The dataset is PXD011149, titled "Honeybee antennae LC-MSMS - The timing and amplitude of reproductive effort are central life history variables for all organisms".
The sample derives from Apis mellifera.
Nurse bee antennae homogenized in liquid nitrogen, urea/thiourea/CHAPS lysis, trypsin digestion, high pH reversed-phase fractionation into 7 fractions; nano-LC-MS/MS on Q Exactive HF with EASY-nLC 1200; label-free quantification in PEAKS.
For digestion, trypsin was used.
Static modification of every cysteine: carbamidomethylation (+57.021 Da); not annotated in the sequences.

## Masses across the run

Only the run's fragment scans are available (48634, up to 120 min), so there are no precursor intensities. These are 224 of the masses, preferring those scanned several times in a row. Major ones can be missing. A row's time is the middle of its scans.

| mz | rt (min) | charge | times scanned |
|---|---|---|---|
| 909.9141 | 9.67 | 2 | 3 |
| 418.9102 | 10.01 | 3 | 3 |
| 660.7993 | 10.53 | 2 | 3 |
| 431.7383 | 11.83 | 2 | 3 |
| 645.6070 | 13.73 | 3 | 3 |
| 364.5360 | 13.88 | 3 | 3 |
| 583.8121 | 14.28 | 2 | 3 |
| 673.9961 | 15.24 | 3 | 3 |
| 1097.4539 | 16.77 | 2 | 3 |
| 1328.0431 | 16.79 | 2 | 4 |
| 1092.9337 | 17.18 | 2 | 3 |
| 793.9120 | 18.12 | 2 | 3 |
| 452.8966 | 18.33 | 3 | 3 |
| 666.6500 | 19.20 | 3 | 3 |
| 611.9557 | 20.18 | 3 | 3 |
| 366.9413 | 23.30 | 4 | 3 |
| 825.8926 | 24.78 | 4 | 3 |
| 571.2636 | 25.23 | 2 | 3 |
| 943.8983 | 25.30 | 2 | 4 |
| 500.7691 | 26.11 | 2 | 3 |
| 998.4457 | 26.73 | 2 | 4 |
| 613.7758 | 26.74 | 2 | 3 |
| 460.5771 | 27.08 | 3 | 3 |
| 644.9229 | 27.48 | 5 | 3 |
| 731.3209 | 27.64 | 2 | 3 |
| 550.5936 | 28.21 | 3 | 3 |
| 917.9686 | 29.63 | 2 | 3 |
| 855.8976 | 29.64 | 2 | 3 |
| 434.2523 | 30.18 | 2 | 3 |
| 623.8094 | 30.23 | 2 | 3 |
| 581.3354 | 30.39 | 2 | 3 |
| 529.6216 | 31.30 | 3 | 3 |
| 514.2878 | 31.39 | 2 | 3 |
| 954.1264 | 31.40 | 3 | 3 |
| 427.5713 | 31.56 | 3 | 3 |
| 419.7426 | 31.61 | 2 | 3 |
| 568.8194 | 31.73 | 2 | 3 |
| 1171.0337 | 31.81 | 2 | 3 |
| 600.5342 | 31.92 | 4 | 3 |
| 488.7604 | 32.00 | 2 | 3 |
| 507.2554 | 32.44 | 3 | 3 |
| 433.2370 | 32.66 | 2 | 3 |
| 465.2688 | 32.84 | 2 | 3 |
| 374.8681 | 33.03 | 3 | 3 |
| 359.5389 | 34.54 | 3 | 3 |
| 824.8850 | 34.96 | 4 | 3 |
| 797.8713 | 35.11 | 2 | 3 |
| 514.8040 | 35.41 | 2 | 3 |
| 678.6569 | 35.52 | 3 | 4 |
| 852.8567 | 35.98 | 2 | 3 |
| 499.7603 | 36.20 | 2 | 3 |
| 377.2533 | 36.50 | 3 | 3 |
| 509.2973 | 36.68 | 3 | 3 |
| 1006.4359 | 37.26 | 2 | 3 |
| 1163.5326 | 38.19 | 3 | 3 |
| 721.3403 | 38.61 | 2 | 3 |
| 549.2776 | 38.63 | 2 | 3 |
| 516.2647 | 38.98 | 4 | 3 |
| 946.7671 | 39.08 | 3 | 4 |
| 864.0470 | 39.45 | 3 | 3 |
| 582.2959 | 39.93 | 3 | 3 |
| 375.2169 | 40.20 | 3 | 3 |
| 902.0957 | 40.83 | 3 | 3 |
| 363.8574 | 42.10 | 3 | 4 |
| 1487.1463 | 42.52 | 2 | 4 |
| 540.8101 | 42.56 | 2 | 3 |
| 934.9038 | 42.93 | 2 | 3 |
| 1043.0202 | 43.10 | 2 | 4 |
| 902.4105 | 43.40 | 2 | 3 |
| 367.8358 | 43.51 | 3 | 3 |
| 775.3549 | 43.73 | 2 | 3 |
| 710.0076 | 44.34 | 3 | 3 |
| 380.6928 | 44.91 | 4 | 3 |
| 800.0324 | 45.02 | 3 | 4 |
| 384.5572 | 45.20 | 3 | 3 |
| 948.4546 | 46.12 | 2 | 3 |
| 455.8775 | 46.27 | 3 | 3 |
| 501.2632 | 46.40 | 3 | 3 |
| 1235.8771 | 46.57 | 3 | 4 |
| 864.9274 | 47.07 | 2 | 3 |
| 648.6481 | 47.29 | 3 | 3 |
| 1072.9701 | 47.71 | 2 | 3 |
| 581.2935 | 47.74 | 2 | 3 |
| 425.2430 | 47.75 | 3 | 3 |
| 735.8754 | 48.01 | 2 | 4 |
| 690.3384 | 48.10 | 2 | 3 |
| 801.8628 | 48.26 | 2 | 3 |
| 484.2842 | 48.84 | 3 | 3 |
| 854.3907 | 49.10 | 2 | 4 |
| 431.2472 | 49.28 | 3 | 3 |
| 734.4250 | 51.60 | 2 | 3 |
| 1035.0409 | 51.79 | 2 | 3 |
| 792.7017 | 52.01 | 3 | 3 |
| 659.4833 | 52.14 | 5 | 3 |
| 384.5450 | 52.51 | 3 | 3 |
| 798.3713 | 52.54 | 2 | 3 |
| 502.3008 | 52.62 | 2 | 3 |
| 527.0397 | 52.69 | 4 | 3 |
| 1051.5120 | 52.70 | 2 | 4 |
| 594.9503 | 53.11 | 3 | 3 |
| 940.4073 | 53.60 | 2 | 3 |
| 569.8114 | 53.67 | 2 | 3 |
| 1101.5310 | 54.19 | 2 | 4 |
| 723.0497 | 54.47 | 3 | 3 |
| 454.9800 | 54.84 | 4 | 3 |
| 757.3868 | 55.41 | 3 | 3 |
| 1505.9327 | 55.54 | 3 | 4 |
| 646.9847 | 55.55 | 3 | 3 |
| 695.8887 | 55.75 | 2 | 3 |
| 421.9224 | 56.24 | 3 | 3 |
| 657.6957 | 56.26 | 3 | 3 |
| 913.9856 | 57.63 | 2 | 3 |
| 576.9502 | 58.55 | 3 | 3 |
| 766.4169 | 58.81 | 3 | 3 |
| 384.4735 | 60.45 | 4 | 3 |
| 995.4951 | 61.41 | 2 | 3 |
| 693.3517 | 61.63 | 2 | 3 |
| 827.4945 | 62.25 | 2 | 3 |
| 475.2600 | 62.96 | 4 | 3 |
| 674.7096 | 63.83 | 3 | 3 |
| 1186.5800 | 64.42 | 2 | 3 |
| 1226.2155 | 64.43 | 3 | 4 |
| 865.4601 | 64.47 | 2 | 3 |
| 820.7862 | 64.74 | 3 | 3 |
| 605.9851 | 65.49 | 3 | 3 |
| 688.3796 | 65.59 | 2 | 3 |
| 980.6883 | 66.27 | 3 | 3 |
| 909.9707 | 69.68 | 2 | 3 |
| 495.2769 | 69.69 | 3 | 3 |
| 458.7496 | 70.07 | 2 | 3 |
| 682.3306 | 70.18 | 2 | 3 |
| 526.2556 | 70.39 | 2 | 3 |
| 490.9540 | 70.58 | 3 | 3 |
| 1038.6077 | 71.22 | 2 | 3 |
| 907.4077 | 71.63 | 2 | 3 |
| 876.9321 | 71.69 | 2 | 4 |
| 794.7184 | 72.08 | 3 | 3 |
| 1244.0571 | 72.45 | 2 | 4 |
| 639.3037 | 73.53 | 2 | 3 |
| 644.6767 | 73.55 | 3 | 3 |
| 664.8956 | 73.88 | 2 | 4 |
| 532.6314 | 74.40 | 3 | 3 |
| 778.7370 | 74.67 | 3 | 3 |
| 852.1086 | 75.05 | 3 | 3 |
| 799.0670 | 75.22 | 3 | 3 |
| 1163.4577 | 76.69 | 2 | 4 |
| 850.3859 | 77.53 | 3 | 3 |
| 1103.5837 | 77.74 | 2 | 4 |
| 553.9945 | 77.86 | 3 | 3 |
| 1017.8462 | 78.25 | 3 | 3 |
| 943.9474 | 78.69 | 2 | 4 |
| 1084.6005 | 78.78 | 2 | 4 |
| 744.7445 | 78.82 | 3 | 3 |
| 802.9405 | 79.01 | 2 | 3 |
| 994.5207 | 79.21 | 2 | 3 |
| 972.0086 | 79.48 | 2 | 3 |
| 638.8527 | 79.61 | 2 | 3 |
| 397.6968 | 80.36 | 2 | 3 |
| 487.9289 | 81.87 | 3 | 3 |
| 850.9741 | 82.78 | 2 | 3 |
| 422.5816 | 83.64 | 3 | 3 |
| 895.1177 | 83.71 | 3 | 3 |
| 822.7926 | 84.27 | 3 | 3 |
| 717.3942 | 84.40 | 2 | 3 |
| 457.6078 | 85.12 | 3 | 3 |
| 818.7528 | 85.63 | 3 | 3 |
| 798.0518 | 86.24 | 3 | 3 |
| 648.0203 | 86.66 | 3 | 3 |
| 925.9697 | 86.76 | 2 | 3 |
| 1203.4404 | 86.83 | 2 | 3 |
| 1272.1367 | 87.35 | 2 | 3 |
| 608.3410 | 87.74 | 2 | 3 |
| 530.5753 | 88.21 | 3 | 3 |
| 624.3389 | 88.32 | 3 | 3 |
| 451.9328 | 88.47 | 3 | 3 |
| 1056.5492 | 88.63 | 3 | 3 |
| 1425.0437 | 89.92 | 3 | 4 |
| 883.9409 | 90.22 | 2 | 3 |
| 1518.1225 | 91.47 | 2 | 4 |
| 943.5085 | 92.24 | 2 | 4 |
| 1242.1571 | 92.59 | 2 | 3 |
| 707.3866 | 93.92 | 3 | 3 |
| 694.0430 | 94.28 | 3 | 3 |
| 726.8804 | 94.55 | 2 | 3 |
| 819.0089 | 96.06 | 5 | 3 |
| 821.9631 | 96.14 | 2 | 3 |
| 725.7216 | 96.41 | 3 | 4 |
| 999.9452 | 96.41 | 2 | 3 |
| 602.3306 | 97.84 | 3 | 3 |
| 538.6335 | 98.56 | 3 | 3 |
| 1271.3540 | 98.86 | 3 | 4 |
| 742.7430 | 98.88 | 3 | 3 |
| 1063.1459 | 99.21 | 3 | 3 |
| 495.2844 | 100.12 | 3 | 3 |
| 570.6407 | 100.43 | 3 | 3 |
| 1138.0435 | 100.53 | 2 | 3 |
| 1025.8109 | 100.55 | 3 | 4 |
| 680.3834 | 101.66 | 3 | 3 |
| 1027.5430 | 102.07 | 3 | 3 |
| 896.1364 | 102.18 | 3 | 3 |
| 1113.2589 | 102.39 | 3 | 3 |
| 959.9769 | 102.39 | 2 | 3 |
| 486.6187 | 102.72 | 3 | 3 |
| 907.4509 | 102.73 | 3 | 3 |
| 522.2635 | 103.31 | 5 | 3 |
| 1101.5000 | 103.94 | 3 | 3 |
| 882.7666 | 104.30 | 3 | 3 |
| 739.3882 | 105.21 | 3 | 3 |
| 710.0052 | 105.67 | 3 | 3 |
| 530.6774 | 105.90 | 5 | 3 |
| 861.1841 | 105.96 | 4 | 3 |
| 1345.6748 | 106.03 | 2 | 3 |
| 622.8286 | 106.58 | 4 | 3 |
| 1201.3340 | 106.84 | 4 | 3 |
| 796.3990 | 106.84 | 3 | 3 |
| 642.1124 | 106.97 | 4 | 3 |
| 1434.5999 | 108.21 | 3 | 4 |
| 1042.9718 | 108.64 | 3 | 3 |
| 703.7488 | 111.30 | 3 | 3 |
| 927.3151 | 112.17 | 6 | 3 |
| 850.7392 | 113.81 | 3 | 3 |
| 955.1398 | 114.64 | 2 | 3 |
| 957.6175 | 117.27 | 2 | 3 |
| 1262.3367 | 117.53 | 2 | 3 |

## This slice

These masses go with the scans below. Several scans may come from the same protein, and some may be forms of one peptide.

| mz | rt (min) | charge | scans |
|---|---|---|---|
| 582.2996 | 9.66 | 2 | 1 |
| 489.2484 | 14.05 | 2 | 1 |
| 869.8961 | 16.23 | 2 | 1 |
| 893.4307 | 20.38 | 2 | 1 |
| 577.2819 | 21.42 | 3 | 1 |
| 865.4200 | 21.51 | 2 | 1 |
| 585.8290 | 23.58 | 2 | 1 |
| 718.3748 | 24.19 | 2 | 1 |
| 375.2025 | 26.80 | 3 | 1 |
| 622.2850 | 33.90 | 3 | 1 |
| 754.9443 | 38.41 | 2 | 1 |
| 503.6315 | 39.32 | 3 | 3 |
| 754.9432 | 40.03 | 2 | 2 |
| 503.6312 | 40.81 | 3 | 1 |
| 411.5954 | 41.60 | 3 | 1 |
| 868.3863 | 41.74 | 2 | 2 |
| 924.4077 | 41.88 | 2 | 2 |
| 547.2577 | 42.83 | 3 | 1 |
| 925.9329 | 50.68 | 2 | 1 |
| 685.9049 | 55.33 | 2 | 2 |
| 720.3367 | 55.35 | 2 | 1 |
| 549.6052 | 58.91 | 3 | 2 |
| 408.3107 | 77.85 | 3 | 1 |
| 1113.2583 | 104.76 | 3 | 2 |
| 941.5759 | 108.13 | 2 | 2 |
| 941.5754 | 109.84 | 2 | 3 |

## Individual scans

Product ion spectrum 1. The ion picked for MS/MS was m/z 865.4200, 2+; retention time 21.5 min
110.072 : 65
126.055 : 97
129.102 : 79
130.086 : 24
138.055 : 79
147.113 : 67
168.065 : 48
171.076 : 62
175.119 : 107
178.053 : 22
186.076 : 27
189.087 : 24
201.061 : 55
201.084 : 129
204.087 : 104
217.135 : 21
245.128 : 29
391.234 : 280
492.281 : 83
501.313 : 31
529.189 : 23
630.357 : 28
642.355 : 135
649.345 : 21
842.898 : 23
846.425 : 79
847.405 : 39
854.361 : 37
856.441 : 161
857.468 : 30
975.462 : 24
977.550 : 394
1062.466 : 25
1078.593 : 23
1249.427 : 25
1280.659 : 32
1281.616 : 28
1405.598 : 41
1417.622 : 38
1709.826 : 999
Sequence: STSSSDSTPHLEVINR
Assignment confidence: 90%
Source protein: Uncharacterized protein LOC409465 (LOC409465, A0A7M7MNW1)
Marked peaks: {"Imm-H": 110.072, "b2-H2O": 171.076, "y1": 175.119, "b2": 189.087, "y4": 501.313, "y5": 630.357, "y8": 977.550, "y9": 1078.593, "y11": 1280.659}

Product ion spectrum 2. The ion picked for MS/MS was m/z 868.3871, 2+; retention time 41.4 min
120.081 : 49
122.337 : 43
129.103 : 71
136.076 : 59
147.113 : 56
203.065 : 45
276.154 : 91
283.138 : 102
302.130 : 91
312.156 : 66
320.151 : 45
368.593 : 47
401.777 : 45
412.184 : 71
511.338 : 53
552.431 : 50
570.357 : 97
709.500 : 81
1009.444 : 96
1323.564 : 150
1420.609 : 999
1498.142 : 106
Sequence: DSLPGQEQFDDEVEK
Assignment confidence: 90%
Source protein: Metal transporter CNNM4 isoform X1 (LOC552800, A0A7M7MUZ2)
Marked peaks: {"Imm-F": 120.081, "y1-H2O": 129.103, "y1": 147.113, "b2": 203.065, "y2": 276.154, "PGQ internal": 283.138, "PGQE internal": 412.184, "y8": 1009.444, "y11": 1323.564, "y12": 1420.609}

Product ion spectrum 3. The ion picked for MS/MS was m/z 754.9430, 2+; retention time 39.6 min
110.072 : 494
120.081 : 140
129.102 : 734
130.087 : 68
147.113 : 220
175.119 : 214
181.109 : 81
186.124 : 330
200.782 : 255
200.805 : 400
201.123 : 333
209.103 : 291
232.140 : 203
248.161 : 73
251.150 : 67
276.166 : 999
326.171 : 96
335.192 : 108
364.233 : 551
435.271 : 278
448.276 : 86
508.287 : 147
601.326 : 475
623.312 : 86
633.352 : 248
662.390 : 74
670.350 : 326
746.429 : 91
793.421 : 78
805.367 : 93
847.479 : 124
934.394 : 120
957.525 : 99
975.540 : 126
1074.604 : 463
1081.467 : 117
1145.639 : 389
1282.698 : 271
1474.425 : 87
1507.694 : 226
Sequence: ILHAVQTIGQLSTK
Assignment confidence: 99%
Source protein: Uncharacterized protein LOC409465 (LOC409465, A0A7M7MNW1)
Marked peaks: {"Imm-H": 110.072, "y1-H2O": 129.102, "y1-NH3": 130.087, "y1": 147.113, "y2": 248.161, "y3": 335.192, "b3": 364.233, "b4": 435.271, "y4": 448.276, "y6": 633.352, "b6": 662.390, "y7": 746.429, "y8": 847.479, "y9-H2O": 957.525, "y9": 975.540, "y10": 1074.604, "y11": 1145.639, "y12": 1282.698}

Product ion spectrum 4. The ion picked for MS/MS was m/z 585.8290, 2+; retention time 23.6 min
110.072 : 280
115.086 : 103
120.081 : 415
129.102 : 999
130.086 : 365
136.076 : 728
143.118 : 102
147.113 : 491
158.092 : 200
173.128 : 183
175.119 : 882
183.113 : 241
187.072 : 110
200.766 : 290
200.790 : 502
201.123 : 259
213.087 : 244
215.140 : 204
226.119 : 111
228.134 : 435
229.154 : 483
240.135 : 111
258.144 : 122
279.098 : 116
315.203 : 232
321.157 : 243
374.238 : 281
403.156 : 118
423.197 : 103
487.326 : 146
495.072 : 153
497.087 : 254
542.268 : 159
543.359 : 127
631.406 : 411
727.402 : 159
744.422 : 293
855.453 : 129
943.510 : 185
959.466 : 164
Sequence: LNAQQELGGIK
Assignment confidence: 99%
Source protein: Phospholipase A-2-activating protein (LOC409219, A0A7M7GWM3)
Marked peaks: {"y1-H2O": 129.102, "y1-NH3": 130.086, "y1": 147.113, "b2": 228.134, "y4": 374.238, "y5": 487.326, "y7-NH3": 727.402, "y7": 744.422, "y8-NH3": 855.453, "y9": 943.510}

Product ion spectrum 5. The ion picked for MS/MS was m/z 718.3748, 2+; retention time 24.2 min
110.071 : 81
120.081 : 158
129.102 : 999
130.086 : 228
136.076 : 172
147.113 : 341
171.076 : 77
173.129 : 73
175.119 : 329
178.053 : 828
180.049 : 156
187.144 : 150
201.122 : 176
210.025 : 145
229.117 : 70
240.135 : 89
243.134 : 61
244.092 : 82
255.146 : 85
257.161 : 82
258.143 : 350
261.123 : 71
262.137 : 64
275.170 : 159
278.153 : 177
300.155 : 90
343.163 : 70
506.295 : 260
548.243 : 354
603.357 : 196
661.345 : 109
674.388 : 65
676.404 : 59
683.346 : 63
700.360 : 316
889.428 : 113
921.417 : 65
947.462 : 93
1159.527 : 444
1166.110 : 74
Sequence: KFEEQITAVDQK
Assignment confidence: 85%
Other possibilities: anything else (confidence 15%)
Source protein: Uncharacterized protein LOC409465 (LOC409465, A0A7M7MNW1)
Marked peaks: {"Imm-F": 120.081, "y1-H2O": 129.102, "y1-NH3": 130.086, "y1": 147.113, "y2-H2O": 257.161, "y2-NH3": 258.143, "y2": 275.170, "y6": 661.345}

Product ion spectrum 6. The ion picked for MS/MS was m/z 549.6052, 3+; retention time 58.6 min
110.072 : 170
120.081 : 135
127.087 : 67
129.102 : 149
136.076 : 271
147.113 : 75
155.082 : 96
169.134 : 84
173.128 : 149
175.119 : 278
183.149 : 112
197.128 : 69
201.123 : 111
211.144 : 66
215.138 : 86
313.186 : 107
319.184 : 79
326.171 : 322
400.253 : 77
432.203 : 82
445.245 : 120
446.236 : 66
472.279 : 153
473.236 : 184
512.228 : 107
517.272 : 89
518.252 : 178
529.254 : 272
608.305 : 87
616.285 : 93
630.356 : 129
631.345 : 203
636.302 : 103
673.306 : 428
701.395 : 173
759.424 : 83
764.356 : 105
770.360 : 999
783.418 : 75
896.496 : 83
Sequence: no confident match

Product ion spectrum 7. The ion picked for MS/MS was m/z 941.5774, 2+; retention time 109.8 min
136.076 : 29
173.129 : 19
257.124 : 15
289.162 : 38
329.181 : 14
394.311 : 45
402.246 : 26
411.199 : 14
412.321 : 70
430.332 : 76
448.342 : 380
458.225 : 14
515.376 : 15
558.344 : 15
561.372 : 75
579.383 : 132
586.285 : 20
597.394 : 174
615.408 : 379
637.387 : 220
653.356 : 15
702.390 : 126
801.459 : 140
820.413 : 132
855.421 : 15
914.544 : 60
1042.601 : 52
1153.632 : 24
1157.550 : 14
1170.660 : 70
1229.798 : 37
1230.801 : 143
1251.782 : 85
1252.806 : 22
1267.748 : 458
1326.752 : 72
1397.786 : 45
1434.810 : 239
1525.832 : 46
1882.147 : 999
Sequence: no peptide assigned

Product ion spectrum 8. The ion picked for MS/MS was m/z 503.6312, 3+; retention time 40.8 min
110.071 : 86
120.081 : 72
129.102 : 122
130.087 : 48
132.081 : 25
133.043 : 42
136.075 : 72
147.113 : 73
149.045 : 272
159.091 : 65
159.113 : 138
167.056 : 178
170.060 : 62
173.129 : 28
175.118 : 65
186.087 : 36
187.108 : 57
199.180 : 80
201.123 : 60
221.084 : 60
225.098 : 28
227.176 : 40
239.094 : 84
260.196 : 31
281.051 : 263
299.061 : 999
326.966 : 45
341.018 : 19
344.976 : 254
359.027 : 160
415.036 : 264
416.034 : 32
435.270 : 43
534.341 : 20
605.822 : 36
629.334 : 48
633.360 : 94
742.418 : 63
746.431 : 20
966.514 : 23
Same neutral mass as scan 3, in a different charge state. Shared peaks include scan 3's b4, y1, y6 and y7.
Sequence: ILHAVQTIGQLSTK
Assignment confidence: 90%
Source protein: Uncharacterized protein LOC409465 (LOC409465, A0A7M7MNW1)
Marked peaks: {"Imm-H": 110.071, "y1-H2O": 129.102, "y1-NH3": 130.087, "y1": 147.113, "a2": 199.180, "b2": 227.176, "b4": 435.270, "b5": 534.341, "y6": 633.360, "y7": 746.431}

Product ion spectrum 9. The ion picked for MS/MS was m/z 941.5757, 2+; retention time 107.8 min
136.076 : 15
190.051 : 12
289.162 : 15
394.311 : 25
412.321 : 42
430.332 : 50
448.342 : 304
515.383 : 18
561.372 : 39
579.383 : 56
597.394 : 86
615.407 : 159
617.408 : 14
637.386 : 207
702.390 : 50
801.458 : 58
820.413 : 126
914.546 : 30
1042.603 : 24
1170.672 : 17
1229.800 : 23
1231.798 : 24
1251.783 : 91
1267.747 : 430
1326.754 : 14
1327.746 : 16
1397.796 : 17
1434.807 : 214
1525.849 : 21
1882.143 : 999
Sequence: none found

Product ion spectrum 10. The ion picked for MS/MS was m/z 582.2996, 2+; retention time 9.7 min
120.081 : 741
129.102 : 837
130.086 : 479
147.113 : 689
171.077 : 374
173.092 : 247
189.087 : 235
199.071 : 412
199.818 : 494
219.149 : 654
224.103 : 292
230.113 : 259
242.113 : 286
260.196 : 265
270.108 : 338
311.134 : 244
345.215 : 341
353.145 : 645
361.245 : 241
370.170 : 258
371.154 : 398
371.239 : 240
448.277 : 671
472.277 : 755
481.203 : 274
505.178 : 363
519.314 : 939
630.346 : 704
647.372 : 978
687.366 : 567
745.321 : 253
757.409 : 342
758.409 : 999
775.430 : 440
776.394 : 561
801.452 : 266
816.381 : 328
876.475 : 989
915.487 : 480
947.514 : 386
Sequence: ESATQQASTLK
Assignment confidence: 99%
Source protein: Uncharacterized protein LOC409465 (LOC409465, A0A7M7MNW1)
Marked peaks: {"y1-H2O": 129.102, "y1-NH3": 130.086, "y1": 147.113, "AT internal": 173.092, "a2": 189.087, "b2-H2O": 199.071, "TQ internal": 230.113, "y2": 260.196, "b3-H2O": 270.108, "y3": 361.245, "b4-H2O": 371.154, "y4": 448.277, "y5": 519.314, "y6-NH3": 630.346, "y6": 647.372, "y7-NH3": 758.409, "y7": 775.430, "y8": 876.475, "y9": 947.514}

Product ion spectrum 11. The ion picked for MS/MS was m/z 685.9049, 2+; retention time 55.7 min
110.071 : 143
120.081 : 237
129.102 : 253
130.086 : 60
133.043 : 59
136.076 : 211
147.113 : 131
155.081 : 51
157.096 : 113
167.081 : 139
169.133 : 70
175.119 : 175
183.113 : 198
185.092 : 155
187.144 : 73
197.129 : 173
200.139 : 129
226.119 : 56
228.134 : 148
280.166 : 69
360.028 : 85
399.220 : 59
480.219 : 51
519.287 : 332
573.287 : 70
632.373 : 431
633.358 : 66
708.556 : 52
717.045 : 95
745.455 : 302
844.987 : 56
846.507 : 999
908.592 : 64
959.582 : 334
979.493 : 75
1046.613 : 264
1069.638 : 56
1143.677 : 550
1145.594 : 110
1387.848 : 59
Sequence: LNPSITILGTSVR
Assignment confidence: 99%
Source protein: Mannose-1-phosphate guanyltransferase alpha-A (413435, A0A7M7R6N1)
Marked peaks: {"PS-CO internal": 157.096, "PS-H2O internal": 167.081, "y1": 175.119, "PS internal": 185.092, "a2": 200.139, "b2": 228.134, "PSIT internal": 399.220, "y5": 519.287, "y6": 632.373, "y7": 745.455, "y8": 846.507, "y9": 959.582, "y10": 1046.613, "y11": 1143.677}

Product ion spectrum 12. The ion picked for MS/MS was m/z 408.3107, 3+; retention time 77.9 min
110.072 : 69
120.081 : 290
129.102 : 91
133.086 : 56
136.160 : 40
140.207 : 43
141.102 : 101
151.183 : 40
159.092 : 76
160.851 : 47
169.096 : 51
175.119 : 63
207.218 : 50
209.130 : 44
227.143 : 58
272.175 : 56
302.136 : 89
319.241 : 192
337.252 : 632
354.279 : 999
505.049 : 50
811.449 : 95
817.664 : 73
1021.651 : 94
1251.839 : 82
Sequence: unidentified

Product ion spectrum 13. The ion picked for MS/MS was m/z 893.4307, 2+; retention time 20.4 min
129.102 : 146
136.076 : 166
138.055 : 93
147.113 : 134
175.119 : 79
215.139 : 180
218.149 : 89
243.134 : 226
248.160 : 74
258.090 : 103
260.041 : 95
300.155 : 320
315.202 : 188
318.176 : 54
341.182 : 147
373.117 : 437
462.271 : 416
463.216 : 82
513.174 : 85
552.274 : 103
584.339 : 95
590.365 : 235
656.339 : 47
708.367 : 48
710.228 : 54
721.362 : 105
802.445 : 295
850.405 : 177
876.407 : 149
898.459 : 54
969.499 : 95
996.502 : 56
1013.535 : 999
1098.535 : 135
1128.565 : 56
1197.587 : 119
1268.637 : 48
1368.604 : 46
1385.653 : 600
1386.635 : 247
Sequence: IEGTPCDPNPDKPFAK
Assignment confidence: 99%
Source protein: Mannose-1-phosphate guanyltransferase alpha-A (413435, A0A7M7R6N1)
Marked peaks: {"y1-H2O": 129.102, "y1": 147.113, "a2": 215.139, "y2": 218.149, "b2": 243.134, "PC internal": 258.090, "b3": 300.155, "PDK internal": 341.182, "PCD internal": 373.117, "y4": 462.271, "PNPDK internal": 552.274, "y5": 590.365, "PDKPFA internal": 656.339, "y7": 802.445, "y9": 1013.535, "y10": 1128.565, "y12": 1385.653}

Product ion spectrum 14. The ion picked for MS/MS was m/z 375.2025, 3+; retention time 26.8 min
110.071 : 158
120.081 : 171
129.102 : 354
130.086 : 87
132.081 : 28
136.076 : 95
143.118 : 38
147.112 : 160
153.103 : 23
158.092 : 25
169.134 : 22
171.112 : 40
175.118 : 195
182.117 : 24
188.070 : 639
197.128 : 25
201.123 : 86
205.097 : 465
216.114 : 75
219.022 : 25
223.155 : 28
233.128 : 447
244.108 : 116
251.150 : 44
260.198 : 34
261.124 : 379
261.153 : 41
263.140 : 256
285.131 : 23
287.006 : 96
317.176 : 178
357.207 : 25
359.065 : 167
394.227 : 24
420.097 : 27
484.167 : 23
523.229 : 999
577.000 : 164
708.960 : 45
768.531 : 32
Sequence: no peptide assigned

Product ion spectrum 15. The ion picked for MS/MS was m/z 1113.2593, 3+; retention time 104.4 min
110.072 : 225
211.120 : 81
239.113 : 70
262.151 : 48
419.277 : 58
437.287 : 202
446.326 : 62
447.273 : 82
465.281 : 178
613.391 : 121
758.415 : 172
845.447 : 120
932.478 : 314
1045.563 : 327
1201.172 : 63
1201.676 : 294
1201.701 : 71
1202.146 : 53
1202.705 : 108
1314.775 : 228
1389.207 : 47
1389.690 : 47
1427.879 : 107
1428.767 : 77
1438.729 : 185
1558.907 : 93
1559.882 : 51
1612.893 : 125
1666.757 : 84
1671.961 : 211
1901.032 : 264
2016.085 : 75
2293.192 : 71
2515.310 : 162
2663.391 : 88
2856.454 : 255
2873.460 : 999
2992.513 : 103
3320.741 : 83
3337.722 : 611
Sequence: no reliable match

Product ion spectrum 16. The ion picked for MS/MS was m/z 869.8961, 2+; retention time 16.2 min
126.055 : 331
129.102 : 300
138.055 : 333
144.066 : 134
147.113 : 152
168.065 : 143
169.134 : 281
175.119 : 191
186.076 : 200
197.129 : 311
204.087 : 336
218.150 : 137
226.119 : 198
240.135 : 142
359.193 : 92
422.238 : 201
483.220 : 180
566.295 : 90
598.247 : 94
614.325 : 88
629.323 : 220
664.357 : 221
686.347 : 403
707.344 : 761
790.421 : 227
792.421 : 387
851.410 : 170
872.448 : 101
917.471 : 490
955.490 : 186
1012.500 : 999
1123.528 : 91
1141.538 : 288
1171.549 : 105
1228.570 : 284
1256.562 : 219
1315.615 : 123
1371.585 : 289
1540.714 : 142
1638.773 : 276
Sequence: (pyro)-QKQDDEGYQTTSSIR
Assignment confidence: 99%
Source protein: Protein farnesyltransferase subunit beta (LOC102656263, A0A7M7GT09)
Marked peaks: {"y1": 175.119, "b2": 240.135, "b4": 483.220, "b5": 598.247, "y6": 664.357, "y7": 792.421, "y8": 955.490, "y9": 1012.500, "y10-H2O": 1123.528, "y10": 1141.538, "y11": 1256.562, "y12": 1371.585}

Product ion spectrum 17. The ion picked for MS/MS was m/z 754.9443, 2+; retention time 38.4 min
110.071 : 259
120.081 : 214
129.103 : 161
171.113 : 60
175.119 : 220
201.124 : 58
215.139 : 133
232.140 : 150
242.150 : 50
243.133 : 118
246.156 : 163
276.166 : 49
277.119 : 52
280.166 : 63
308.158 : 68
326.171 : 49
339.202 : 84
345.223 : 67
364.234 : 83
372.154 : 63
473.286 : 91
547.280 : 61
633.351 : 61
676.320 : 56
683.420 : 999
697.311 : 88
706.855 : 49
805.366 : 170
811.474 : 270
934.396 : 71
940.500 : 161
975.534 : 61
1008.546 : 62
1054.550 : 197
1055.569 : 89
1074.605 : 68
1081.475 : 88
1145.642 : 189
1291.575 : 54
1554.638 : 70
The same precursor as scan 3. The peaks in common include that scan's b3, y6, y9, y10 and y11.
Sequence: ILHAVQTIGQLSTK
Assignment confidence: 90%
Source protein: Uncharacterized protein LOC409465 (LOC409465, A0A7M7MNW1)
Marked peaks: {"Imm-H": 110.071, "y1-H2O": 129.103, "b3": 364.234, "y6": 633.351, "y9": 975.534, "y10": 1074.605, "y11": 1145.642}

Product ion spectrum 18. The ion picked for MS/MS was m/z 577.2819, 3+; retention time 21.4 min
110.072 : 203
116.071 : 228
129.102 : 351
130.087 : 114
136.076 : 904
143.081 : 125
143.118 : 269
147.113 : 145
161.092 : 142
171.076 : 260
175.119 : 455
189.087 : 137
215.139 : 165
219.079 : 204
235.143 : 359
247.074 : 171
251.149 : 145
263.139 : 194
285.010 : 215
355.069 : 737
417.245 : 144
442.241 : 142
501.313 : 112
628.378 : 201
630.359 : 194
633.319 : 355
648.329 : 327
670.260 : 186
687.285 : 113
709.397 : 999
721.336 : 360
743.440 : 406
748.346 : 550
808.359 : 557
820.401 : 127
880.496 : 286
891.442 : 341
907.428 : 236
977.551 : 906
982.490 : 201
The same neutral mass as scan 1, at another charge and at about the same time. The peaks in common include that scan's b2, y1, y4, y5 and y8.
Sequence: STSSSDSTPHLEVINR
Assignment confidence: 99%
Source protein: Uncharacterized protein LOC409465 (LOC409465, A0A7M7MNW1)
Marked peaks: {"Imm-H": 110.072, "a2": 161.092, "b2-H2O": 171.076, "y1": 175.119, "b2": 189.087, "y4": 501.313, "y5": 630.359, "b14^2+": 721.336, "y6": 743.440, "y7": 880.496, "y8": 977.551}
Another precursor seems to contribute: QGHSYNYEDSEIER (3+, m/z 576.25): y3 417.245, y5 633.319, b6 687.285, y6 748.346

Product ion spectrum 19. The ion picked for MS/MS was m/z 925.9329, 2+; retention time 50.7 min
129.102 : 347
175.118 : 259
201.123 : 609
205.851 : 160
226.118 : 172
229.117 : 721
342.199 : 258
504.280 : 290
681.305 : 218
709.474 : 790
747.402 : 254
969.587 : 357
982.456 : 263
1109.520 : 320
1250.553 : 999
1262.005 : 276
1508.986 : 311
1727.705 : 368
Sequence: DLIMQCLDDKDESIR
Assignment confidence: 90%
Source protein: AP-3 complex subunit delta (412097, A0A7M7R9K7)
Marked peaks: {"y1": 175.118, "a2": 201.123, "b2": 229.117, "b3": 342.199, "y4": 504.280, "y11-NH3^2+": 681.305, "y6": 747.402, "y10": 1250.553}

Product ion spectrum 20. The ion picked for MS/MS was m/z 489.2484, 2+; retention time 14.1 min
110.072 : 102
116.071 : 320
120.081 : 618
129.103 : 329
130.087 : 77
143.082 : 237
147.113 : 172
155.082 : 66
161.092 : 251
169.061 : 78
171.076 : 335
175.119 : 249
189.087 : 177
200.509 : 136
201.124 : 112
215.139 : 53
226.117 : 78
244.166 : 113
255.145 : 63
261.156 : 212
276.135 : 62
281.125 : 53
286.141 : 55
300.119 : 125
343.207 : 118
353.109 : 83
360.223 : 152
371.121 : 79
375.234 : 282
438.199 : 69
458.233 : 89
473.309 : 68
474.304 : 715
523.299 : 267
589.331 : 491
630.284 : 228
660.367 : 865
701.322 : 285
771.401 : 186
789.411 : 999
Sequence: STEADVLSR
Assignment confidence: 99%
Source protein: Isocitrate dehydrogenase [NAD] subunit gamma, mitochondrial (410396, A0A7M7R6P0)
Marked peaks: {"a2": 161.092, "b2-H2O": 171.076, "y1": 175.119, "b2": 189.087, "LS internal": 201.124, "ADV internal": 286.141, "b3-H2O": 300.119, "y3": 375.234, "y4": 474.304, "y5": 589.331, "y6": 660.367, "y7-H2O": 771.401, "y7": 789.411}

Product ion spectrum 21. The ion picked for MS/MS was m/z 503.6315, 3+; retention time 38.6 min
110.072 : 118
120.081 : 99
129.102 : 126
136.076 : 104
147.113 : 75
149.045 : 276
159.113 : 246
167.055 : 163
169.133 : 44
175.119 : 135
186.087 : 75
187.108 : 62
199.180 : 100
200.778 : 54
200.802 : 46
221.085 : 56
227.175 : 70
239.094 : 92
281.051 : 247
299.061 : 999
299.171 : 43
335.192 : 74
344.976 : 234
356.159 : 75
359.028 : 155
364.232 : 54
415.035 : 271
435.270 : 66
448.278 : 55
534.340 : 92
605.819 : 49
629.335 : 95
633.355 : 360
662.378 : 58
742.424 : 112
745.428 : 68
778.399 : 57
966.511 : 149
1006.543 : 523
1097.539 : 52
Same precursor as scan 8, but 2 min earlier. Recurring here: that scan's b2, b4, b5, y1 and y6.
Sequence: ILHAVQTIGQLSTK
Assignment confidence: 99%
Source protein: Uncharacterized protein LOC409465 (LOC409465, A0A7M7MNW1)
Marked peaks: {"Imm-H": 110.072, "y1-H2O": 129.102, "y1": 147.113, "a2": 199.180, "b2": 227.175, "y3": 335.192, "b3": 364.232, "b4": 435.270, "y4": 448.278, "b5": 534.340, "y6": 633.355, "b7-H2O": 745.428}

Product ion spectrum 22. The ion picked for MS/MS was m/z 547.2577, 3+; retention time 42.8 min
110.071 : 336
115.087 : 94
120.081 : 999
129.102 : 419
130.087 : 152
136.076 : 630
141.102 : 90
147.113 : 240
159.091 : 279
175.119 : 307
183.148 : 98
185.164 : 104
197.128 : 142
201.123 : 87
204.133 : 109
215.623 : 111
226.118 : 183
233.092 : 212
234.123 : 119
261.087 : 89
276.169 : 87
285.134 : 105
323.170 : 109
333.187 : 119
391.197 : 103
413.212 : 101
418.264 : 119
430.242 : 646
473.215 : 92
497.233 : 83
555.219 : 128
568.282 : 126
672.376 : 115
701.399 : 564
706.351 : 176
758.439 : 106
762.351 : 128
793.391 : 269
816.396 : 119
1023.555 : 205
Sequence: NFGDHYTVFEPGTR
Assignment confidence: 90%
Source protein: Isocitrate dehydrogenase [NAD] subunit gamma, mitochondrial (410396, A0A7M7R6P0)
Marked peaks: {"Imm-H": 110.071, "Imm-F": 120.081, "Imm-Y": 136.076, "y1": 175.119, "TV internal": 201.123, "y4^2+": 215.623, "a2": 234.123, "y2": 276.169, "y3": 333.187, "y4-NH3": 413.212, "y4": 430.242, "y6": 706.351}

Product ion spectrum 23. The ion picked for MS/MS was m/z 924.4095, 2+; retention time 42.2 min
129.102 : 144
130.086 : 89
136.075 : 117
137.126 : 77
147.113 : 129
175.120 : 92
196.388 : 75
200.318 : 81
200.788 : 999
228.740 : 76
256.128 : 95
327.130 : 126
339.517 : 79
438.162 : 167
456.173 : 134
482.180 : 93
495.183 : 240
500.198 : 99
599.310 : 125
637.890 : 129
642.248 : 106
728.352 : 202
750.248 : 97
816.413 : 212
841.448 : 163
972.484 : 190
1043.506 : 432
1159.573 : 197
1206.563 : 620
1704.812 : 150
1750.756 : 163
Sequence: (pyro)-QNTEGEYAMLEHESVK
Assignment confidence: 99%
Source protein: Isocitrate dehydrogenase [NAD] subunit gamma, mitochondrial (410396, A0A7M7R6P0)
Marked peaks: {"y1-H2O": 129.102, "y1-NH3": 130.086, "Imm-Y": 136.075, "y1": 147.113, "b3": 327.130, "b4-H2O": 438.162, "b4": 456.173, "b5-H2O": 495.183, "y5": 599.310, "b6": 642.248, "y6": 728.352, "y7": 841.448, "y8": 972.484, "y9": 1043.506, "y10": 1206.563}

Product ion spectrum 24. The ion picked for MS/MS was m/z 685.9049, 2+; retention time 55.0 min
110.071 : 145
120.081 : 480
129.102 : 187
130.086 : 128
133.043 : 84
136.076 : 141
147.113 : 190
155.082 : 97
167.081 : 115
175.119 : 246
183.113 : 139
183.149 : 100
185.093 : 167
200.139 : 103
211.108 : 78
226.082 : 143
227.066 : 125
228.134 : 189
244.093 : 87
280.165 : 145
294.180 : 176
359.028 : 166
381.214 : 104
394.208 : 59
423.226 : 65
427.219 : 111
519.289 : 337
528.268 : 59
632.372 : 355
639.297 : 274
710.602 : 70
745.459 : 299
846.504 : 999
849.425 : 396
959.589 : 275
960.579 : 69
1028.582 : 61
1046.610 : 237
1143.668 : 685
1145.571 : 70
The same precursor as scan 11. The peaks in common include scan 11's y1, y5, y6, y7, y8, y9, y10 and y11.
Sequence: LNPSITILGTSVR
Assignment confidence: 99%
Source protein: Mannose-1-phosphate guanyltransferase alpha-A (413435, A0A7M7R6N1)
Marked peaks: {"PS-H2O internal": 167.081, "y1": 175.119, "PS internal": 185.093, "a2": 200.139, "b2-NH3": 211.108, "b2": 228.134, "b4-H2O": 394.208, "y5": 519.289, "y6": 632.372, "y7": 745.459, "y8": 846.504, "y9": 959.589, "y10": 1046.610, "y11": 1143.668}

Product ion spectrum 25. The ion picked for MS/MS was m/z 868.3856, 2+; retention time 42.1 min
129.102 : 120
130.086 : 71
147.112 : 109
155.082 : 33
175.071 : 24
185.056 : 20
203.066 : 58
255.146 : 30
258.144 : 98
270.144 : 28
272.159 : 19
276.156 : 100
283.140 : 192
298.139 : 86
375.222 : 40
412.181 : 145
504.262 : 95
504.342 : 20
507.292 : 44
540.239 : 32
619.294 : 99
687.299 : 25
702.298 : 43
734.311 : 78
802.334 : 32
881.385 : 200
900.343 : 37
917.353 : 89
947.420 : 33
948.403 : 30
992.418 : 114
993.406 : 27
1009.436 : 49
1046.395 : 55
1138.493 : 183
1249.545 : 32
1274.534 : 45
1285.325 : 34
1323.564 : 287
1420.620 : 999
Same precursor as scan 2. The peaks in common include that scan's b2, y1, y2, y8, y11 and y12.
Sequence: DSLPGQEQFDDEVEK
Assignment confidence: 99%
Source protein: Metal transporter CNNM4 isoform X1 (LOC552800, A0A7M7MUZ2)
Marked peaks: {"y1-H2O": 129.102, "y1-NH3": 130.086, "y1": 147.112, "PG internal": 155.082, "a2": 175.071, "b2-H2O": 185.056, "b2": 203.066, "y2-H2O": 258.144, "y2": 276.156, "PGQ internal": 283.140, "b3-H2O": 298.139, "y3": 375.222, "PGQE internal": 412.181, "y4": 504.262, "PGQEQ internal": 540.239, "y5": 619.294, "y12-NH3^2+": 702.298, "y6": 734.311, "y7": 881.385, "y8-NH3": 992.418, "y8": 1009.436, "y9": 1138.493, "y11": 1323.564, "y12": 1420.620}

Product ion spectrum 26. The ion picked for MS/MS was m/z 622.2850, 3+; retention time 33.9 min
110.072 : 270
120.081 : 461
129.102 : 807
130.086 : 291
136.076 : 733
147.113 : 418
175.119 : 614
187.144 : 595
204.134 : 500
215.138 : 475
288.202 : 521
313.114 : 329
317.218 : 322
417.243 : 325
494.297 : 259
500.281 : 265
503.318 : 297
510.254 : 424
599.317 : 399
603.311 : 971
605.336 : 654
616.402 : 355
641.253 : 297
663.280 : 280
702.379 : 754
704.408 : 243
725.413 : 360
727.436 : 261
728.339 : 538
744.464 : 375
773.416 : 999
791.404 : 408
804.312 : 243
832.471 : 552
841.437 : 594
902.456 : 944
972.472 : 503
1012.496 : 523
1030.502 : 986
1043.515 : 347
Compared with scan 23, the neutral mass is about 17.03 Da heavier. Shared peaks include that scan's y1, y5, y7, y8 and y9.
Sequence: QNTEGEYAMLEHESVK
Assignment confidence: 90%
Source protein: Isocitrate dehydrogenase [NAD] subunit gamma, mitochondrial (410396, A0A7M7R6P0)
Marked peaks: {"Imm-H": 110.072, "y1-H2O": 129.102, "y1-NH3": 130.086, "Imm-Y": 136.076, "y1": 147.113, "y5": 599.317, "b6-H2O": 641.253, "b7-H2O": 804.312, "y7": 841.437, "y8": 972.472, "y9": 1043.515}

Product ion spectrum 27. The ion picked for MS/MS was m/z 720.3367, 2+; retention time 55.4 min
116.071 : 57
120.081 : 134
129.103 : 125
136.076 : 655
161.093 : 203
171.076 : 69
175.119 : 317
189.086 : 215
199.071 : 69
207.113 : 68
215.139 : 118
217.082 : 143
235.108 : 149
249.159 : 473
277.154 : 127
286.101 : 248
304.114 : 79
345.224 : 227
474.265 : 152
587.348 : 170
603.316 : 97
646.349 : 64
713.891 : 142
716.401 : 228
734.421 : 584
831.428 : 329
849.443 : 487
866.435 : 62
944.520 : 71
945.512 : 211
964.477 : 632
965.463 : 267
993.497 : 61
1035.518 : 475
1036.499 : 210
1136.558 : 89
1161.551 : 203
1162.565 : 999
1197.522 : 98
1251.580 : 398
Sequence: TSDTADDFIEGLR
Assignment confidence: 99%
Source protein: Myosin-2 essential light chain isoform X1 (551149, A0A7M7GKN2)
Marked peaks: {"Imm-F": 120.081, "a2": 161.093, "b2-H2O": 171.076, "y1": 175.119, "b2": 189.086, "DT-H2O internal": 199.071, "DT internal": 217.082, "b3-H2O": 286.101, "b3": 304.114, "y3": 345.224, "y4": 474.265, "y5": 587.348, "y6-H2O": 716.401, "y6": 734.421, "y7-H2O": 831.428, "y7": 849.443, "y8": 964.477, "y9": 1035.518, "y10": 1136.558, "y11": 1251.580}

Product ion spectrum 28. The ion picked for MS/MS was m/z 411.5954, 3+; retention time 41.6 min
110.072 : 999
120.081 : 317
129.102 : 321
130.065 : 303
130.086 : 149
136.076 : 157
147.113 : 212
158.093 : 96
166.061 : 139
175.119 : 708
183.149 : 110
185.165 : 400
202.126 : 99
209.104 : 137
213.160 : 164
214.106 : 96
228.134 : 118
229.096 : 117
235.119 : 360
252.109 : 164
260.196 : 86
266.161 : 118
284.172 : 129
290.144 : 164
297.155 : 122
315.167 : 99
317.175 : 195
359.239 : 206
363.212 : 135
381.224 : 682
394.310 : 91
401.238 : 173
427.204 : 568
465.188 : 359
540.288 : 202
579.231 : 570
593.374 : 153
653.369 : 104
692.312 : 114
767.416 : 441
Sequence: IVLNSIVLPHK
Assignment confidence: 99%
Source protein: Mannose-1-phosphate guanyltransferase alpha-A (413435, A0A7M7R6N1)
Marked peaks: {"Imm-H": 110.072, "y1-H2O": 129.102, "y1-NH3": 130.086, "y1": 147.113, "a2": 185.165, "b2": 213.160, "y2-H2O": 266.161, "y2": 284.172, "LNS-H2O internal": 297.155, "LNS internal": 315.167, "y3-H2O": 363.212, "y3": 381.224, "y5": 593.374}

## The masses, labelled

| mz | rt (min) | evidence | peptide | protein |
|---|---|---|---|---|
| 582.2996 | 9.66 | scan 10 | ESATQQASTLK | Uncharacterized protein LOC409465 (A0A7M7MNW1) |
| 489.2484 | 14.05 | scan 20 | STEADVLSR | Isocitrate dehydrogenase [NAD] subunit gamma, mitochondrial (A0A7M7R6P0) |
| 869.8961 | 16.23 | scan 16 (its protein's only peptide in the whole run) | (pyro)-QKQDDEGYQTTSSIR | Protein farnesyltransferase subunit beta (A0A7M7GT09) (rests on one peptide) |
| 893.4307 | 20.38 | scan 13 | IEGTPCDPNPDKPFAK | Mannose-1-phosphate guanyltransferase alpha-A (A0A7M7R6N1) |
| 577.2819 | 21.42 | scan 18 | STSSSDSTPHLEVINR | Uncharacterized protein LOC409465 (A0A7M7MNW1) |
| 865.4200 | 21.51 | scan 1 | STSSSDSTPHLEVINR | Uncharacterized protein LOC409465 (A0A7M7MNW1) |
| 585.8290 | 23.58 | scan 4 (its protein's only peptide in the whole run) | LNAQQELGGIK | Phospholipase A-2-activating protein (A0A7M7GWM3) (rests on one peptide) |
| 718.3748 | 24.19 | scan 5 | KFEEQITAVDQK | Uncharacterized protein LOC409465 (A0A7M7MNW1) |
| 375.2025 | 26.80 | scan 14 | unknown | - |
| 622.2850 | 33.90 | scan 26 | QNTEGEYAMLEHESVK | Isocitrate dehydrogenase [NAD] subunit gamma, mitochondrial (A0A7M7R6P0) |
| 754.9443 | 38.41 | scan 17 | ILHAVQTIGQLSTK | Uncharacterized protein LOC409465 (A0A7M7MNW1) |
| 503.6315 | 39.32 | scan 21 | ILHAVQTIGQLSTK | Uncharacterized protein LOC409465 (A0A7M7MNW1) |
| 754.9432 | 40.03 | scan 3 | ILHAVQTIGQLSTK | Uncharacterized protein LOC409465 (A0A7M7MNW1) |
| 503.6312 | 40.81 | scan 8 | ILHAVQTIGQLSTK | Uncharacterized protein LOC409465 (A0A7M7MNW1) |
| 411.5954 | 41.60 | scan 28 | IVLNSIVLPHK | Mannose-1-phosphate guanyltransferase alpha-A (A0A7M7R6N1) |
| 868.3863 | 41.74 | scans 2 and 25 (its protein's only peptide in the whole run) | DSLPGQEQFDDEVEK | Metal transporter CNNM4 isoform X1 (A0A7M7MUZ2) (rests on one peptide) |
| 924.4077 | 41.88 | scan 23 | (pyro)-QNTEGEYAMLEHESVK | Isocitrate dehydrogenase [NAD] subunit gamma, mitochondrial (A0A7M7R6P0) |
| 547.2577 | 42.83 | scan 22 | NFGDHYTVFEPGTR | Isocitrate dehydrogenase [NAD] subunit gamma, mitochondrial (A0A7M7R6P0) |
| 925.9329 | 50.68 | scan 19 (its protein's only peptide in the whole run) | DLIMQCLDDKDESIR | AP-3 complex subunit delta (A0A7M7R9K7) (rests on one peptide) |
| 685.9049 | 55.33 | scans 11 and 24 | LNPSITILGTSVR | Mannose-1-phosphate guanyltransferase alpha-A (A0A7M7R6N1) |
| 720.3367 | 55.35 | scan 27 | TSDTADDFIEGLR | Myosin-2 essential light chain isoform X1 (A0A7M7GKN2) |
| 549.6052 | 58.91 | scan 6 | unknown | - |
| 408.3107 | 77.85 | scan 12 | unknown | - |
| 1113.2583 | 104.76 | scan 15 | unknown | - |
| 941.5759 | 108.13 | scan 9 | unknown | - |
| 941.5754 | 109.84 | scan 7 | unknown | - |

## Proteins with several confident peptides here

- Scans 1, 3, 5, 8, 10, 17, 18 and 21: 4 peptides of Uncharacterized protein LOC409465 (LOC409465, A0A7M7MNW1). These scans cover residues 581-596, 652-663, 709-719 and 777-790 of its 848 residues.
- Scans 11, 13, 24 and 28: 3 peptides of Mannose-1-phosphate guanyltransferase alpha-A (413435, A0A7M7R6N1). These scans cover residues 352-367, 380-392 and 398-408 of its 420 residues.
- Scans 20, 22, 23 and 26: 3 peptides of Isocitrate dehydrogenase [NAD] subunit gamma, mitochondrial (410396, A0A7M7R6P0). These scans cover residues 120-128, 165-180 and 295-308 of its 384 residues.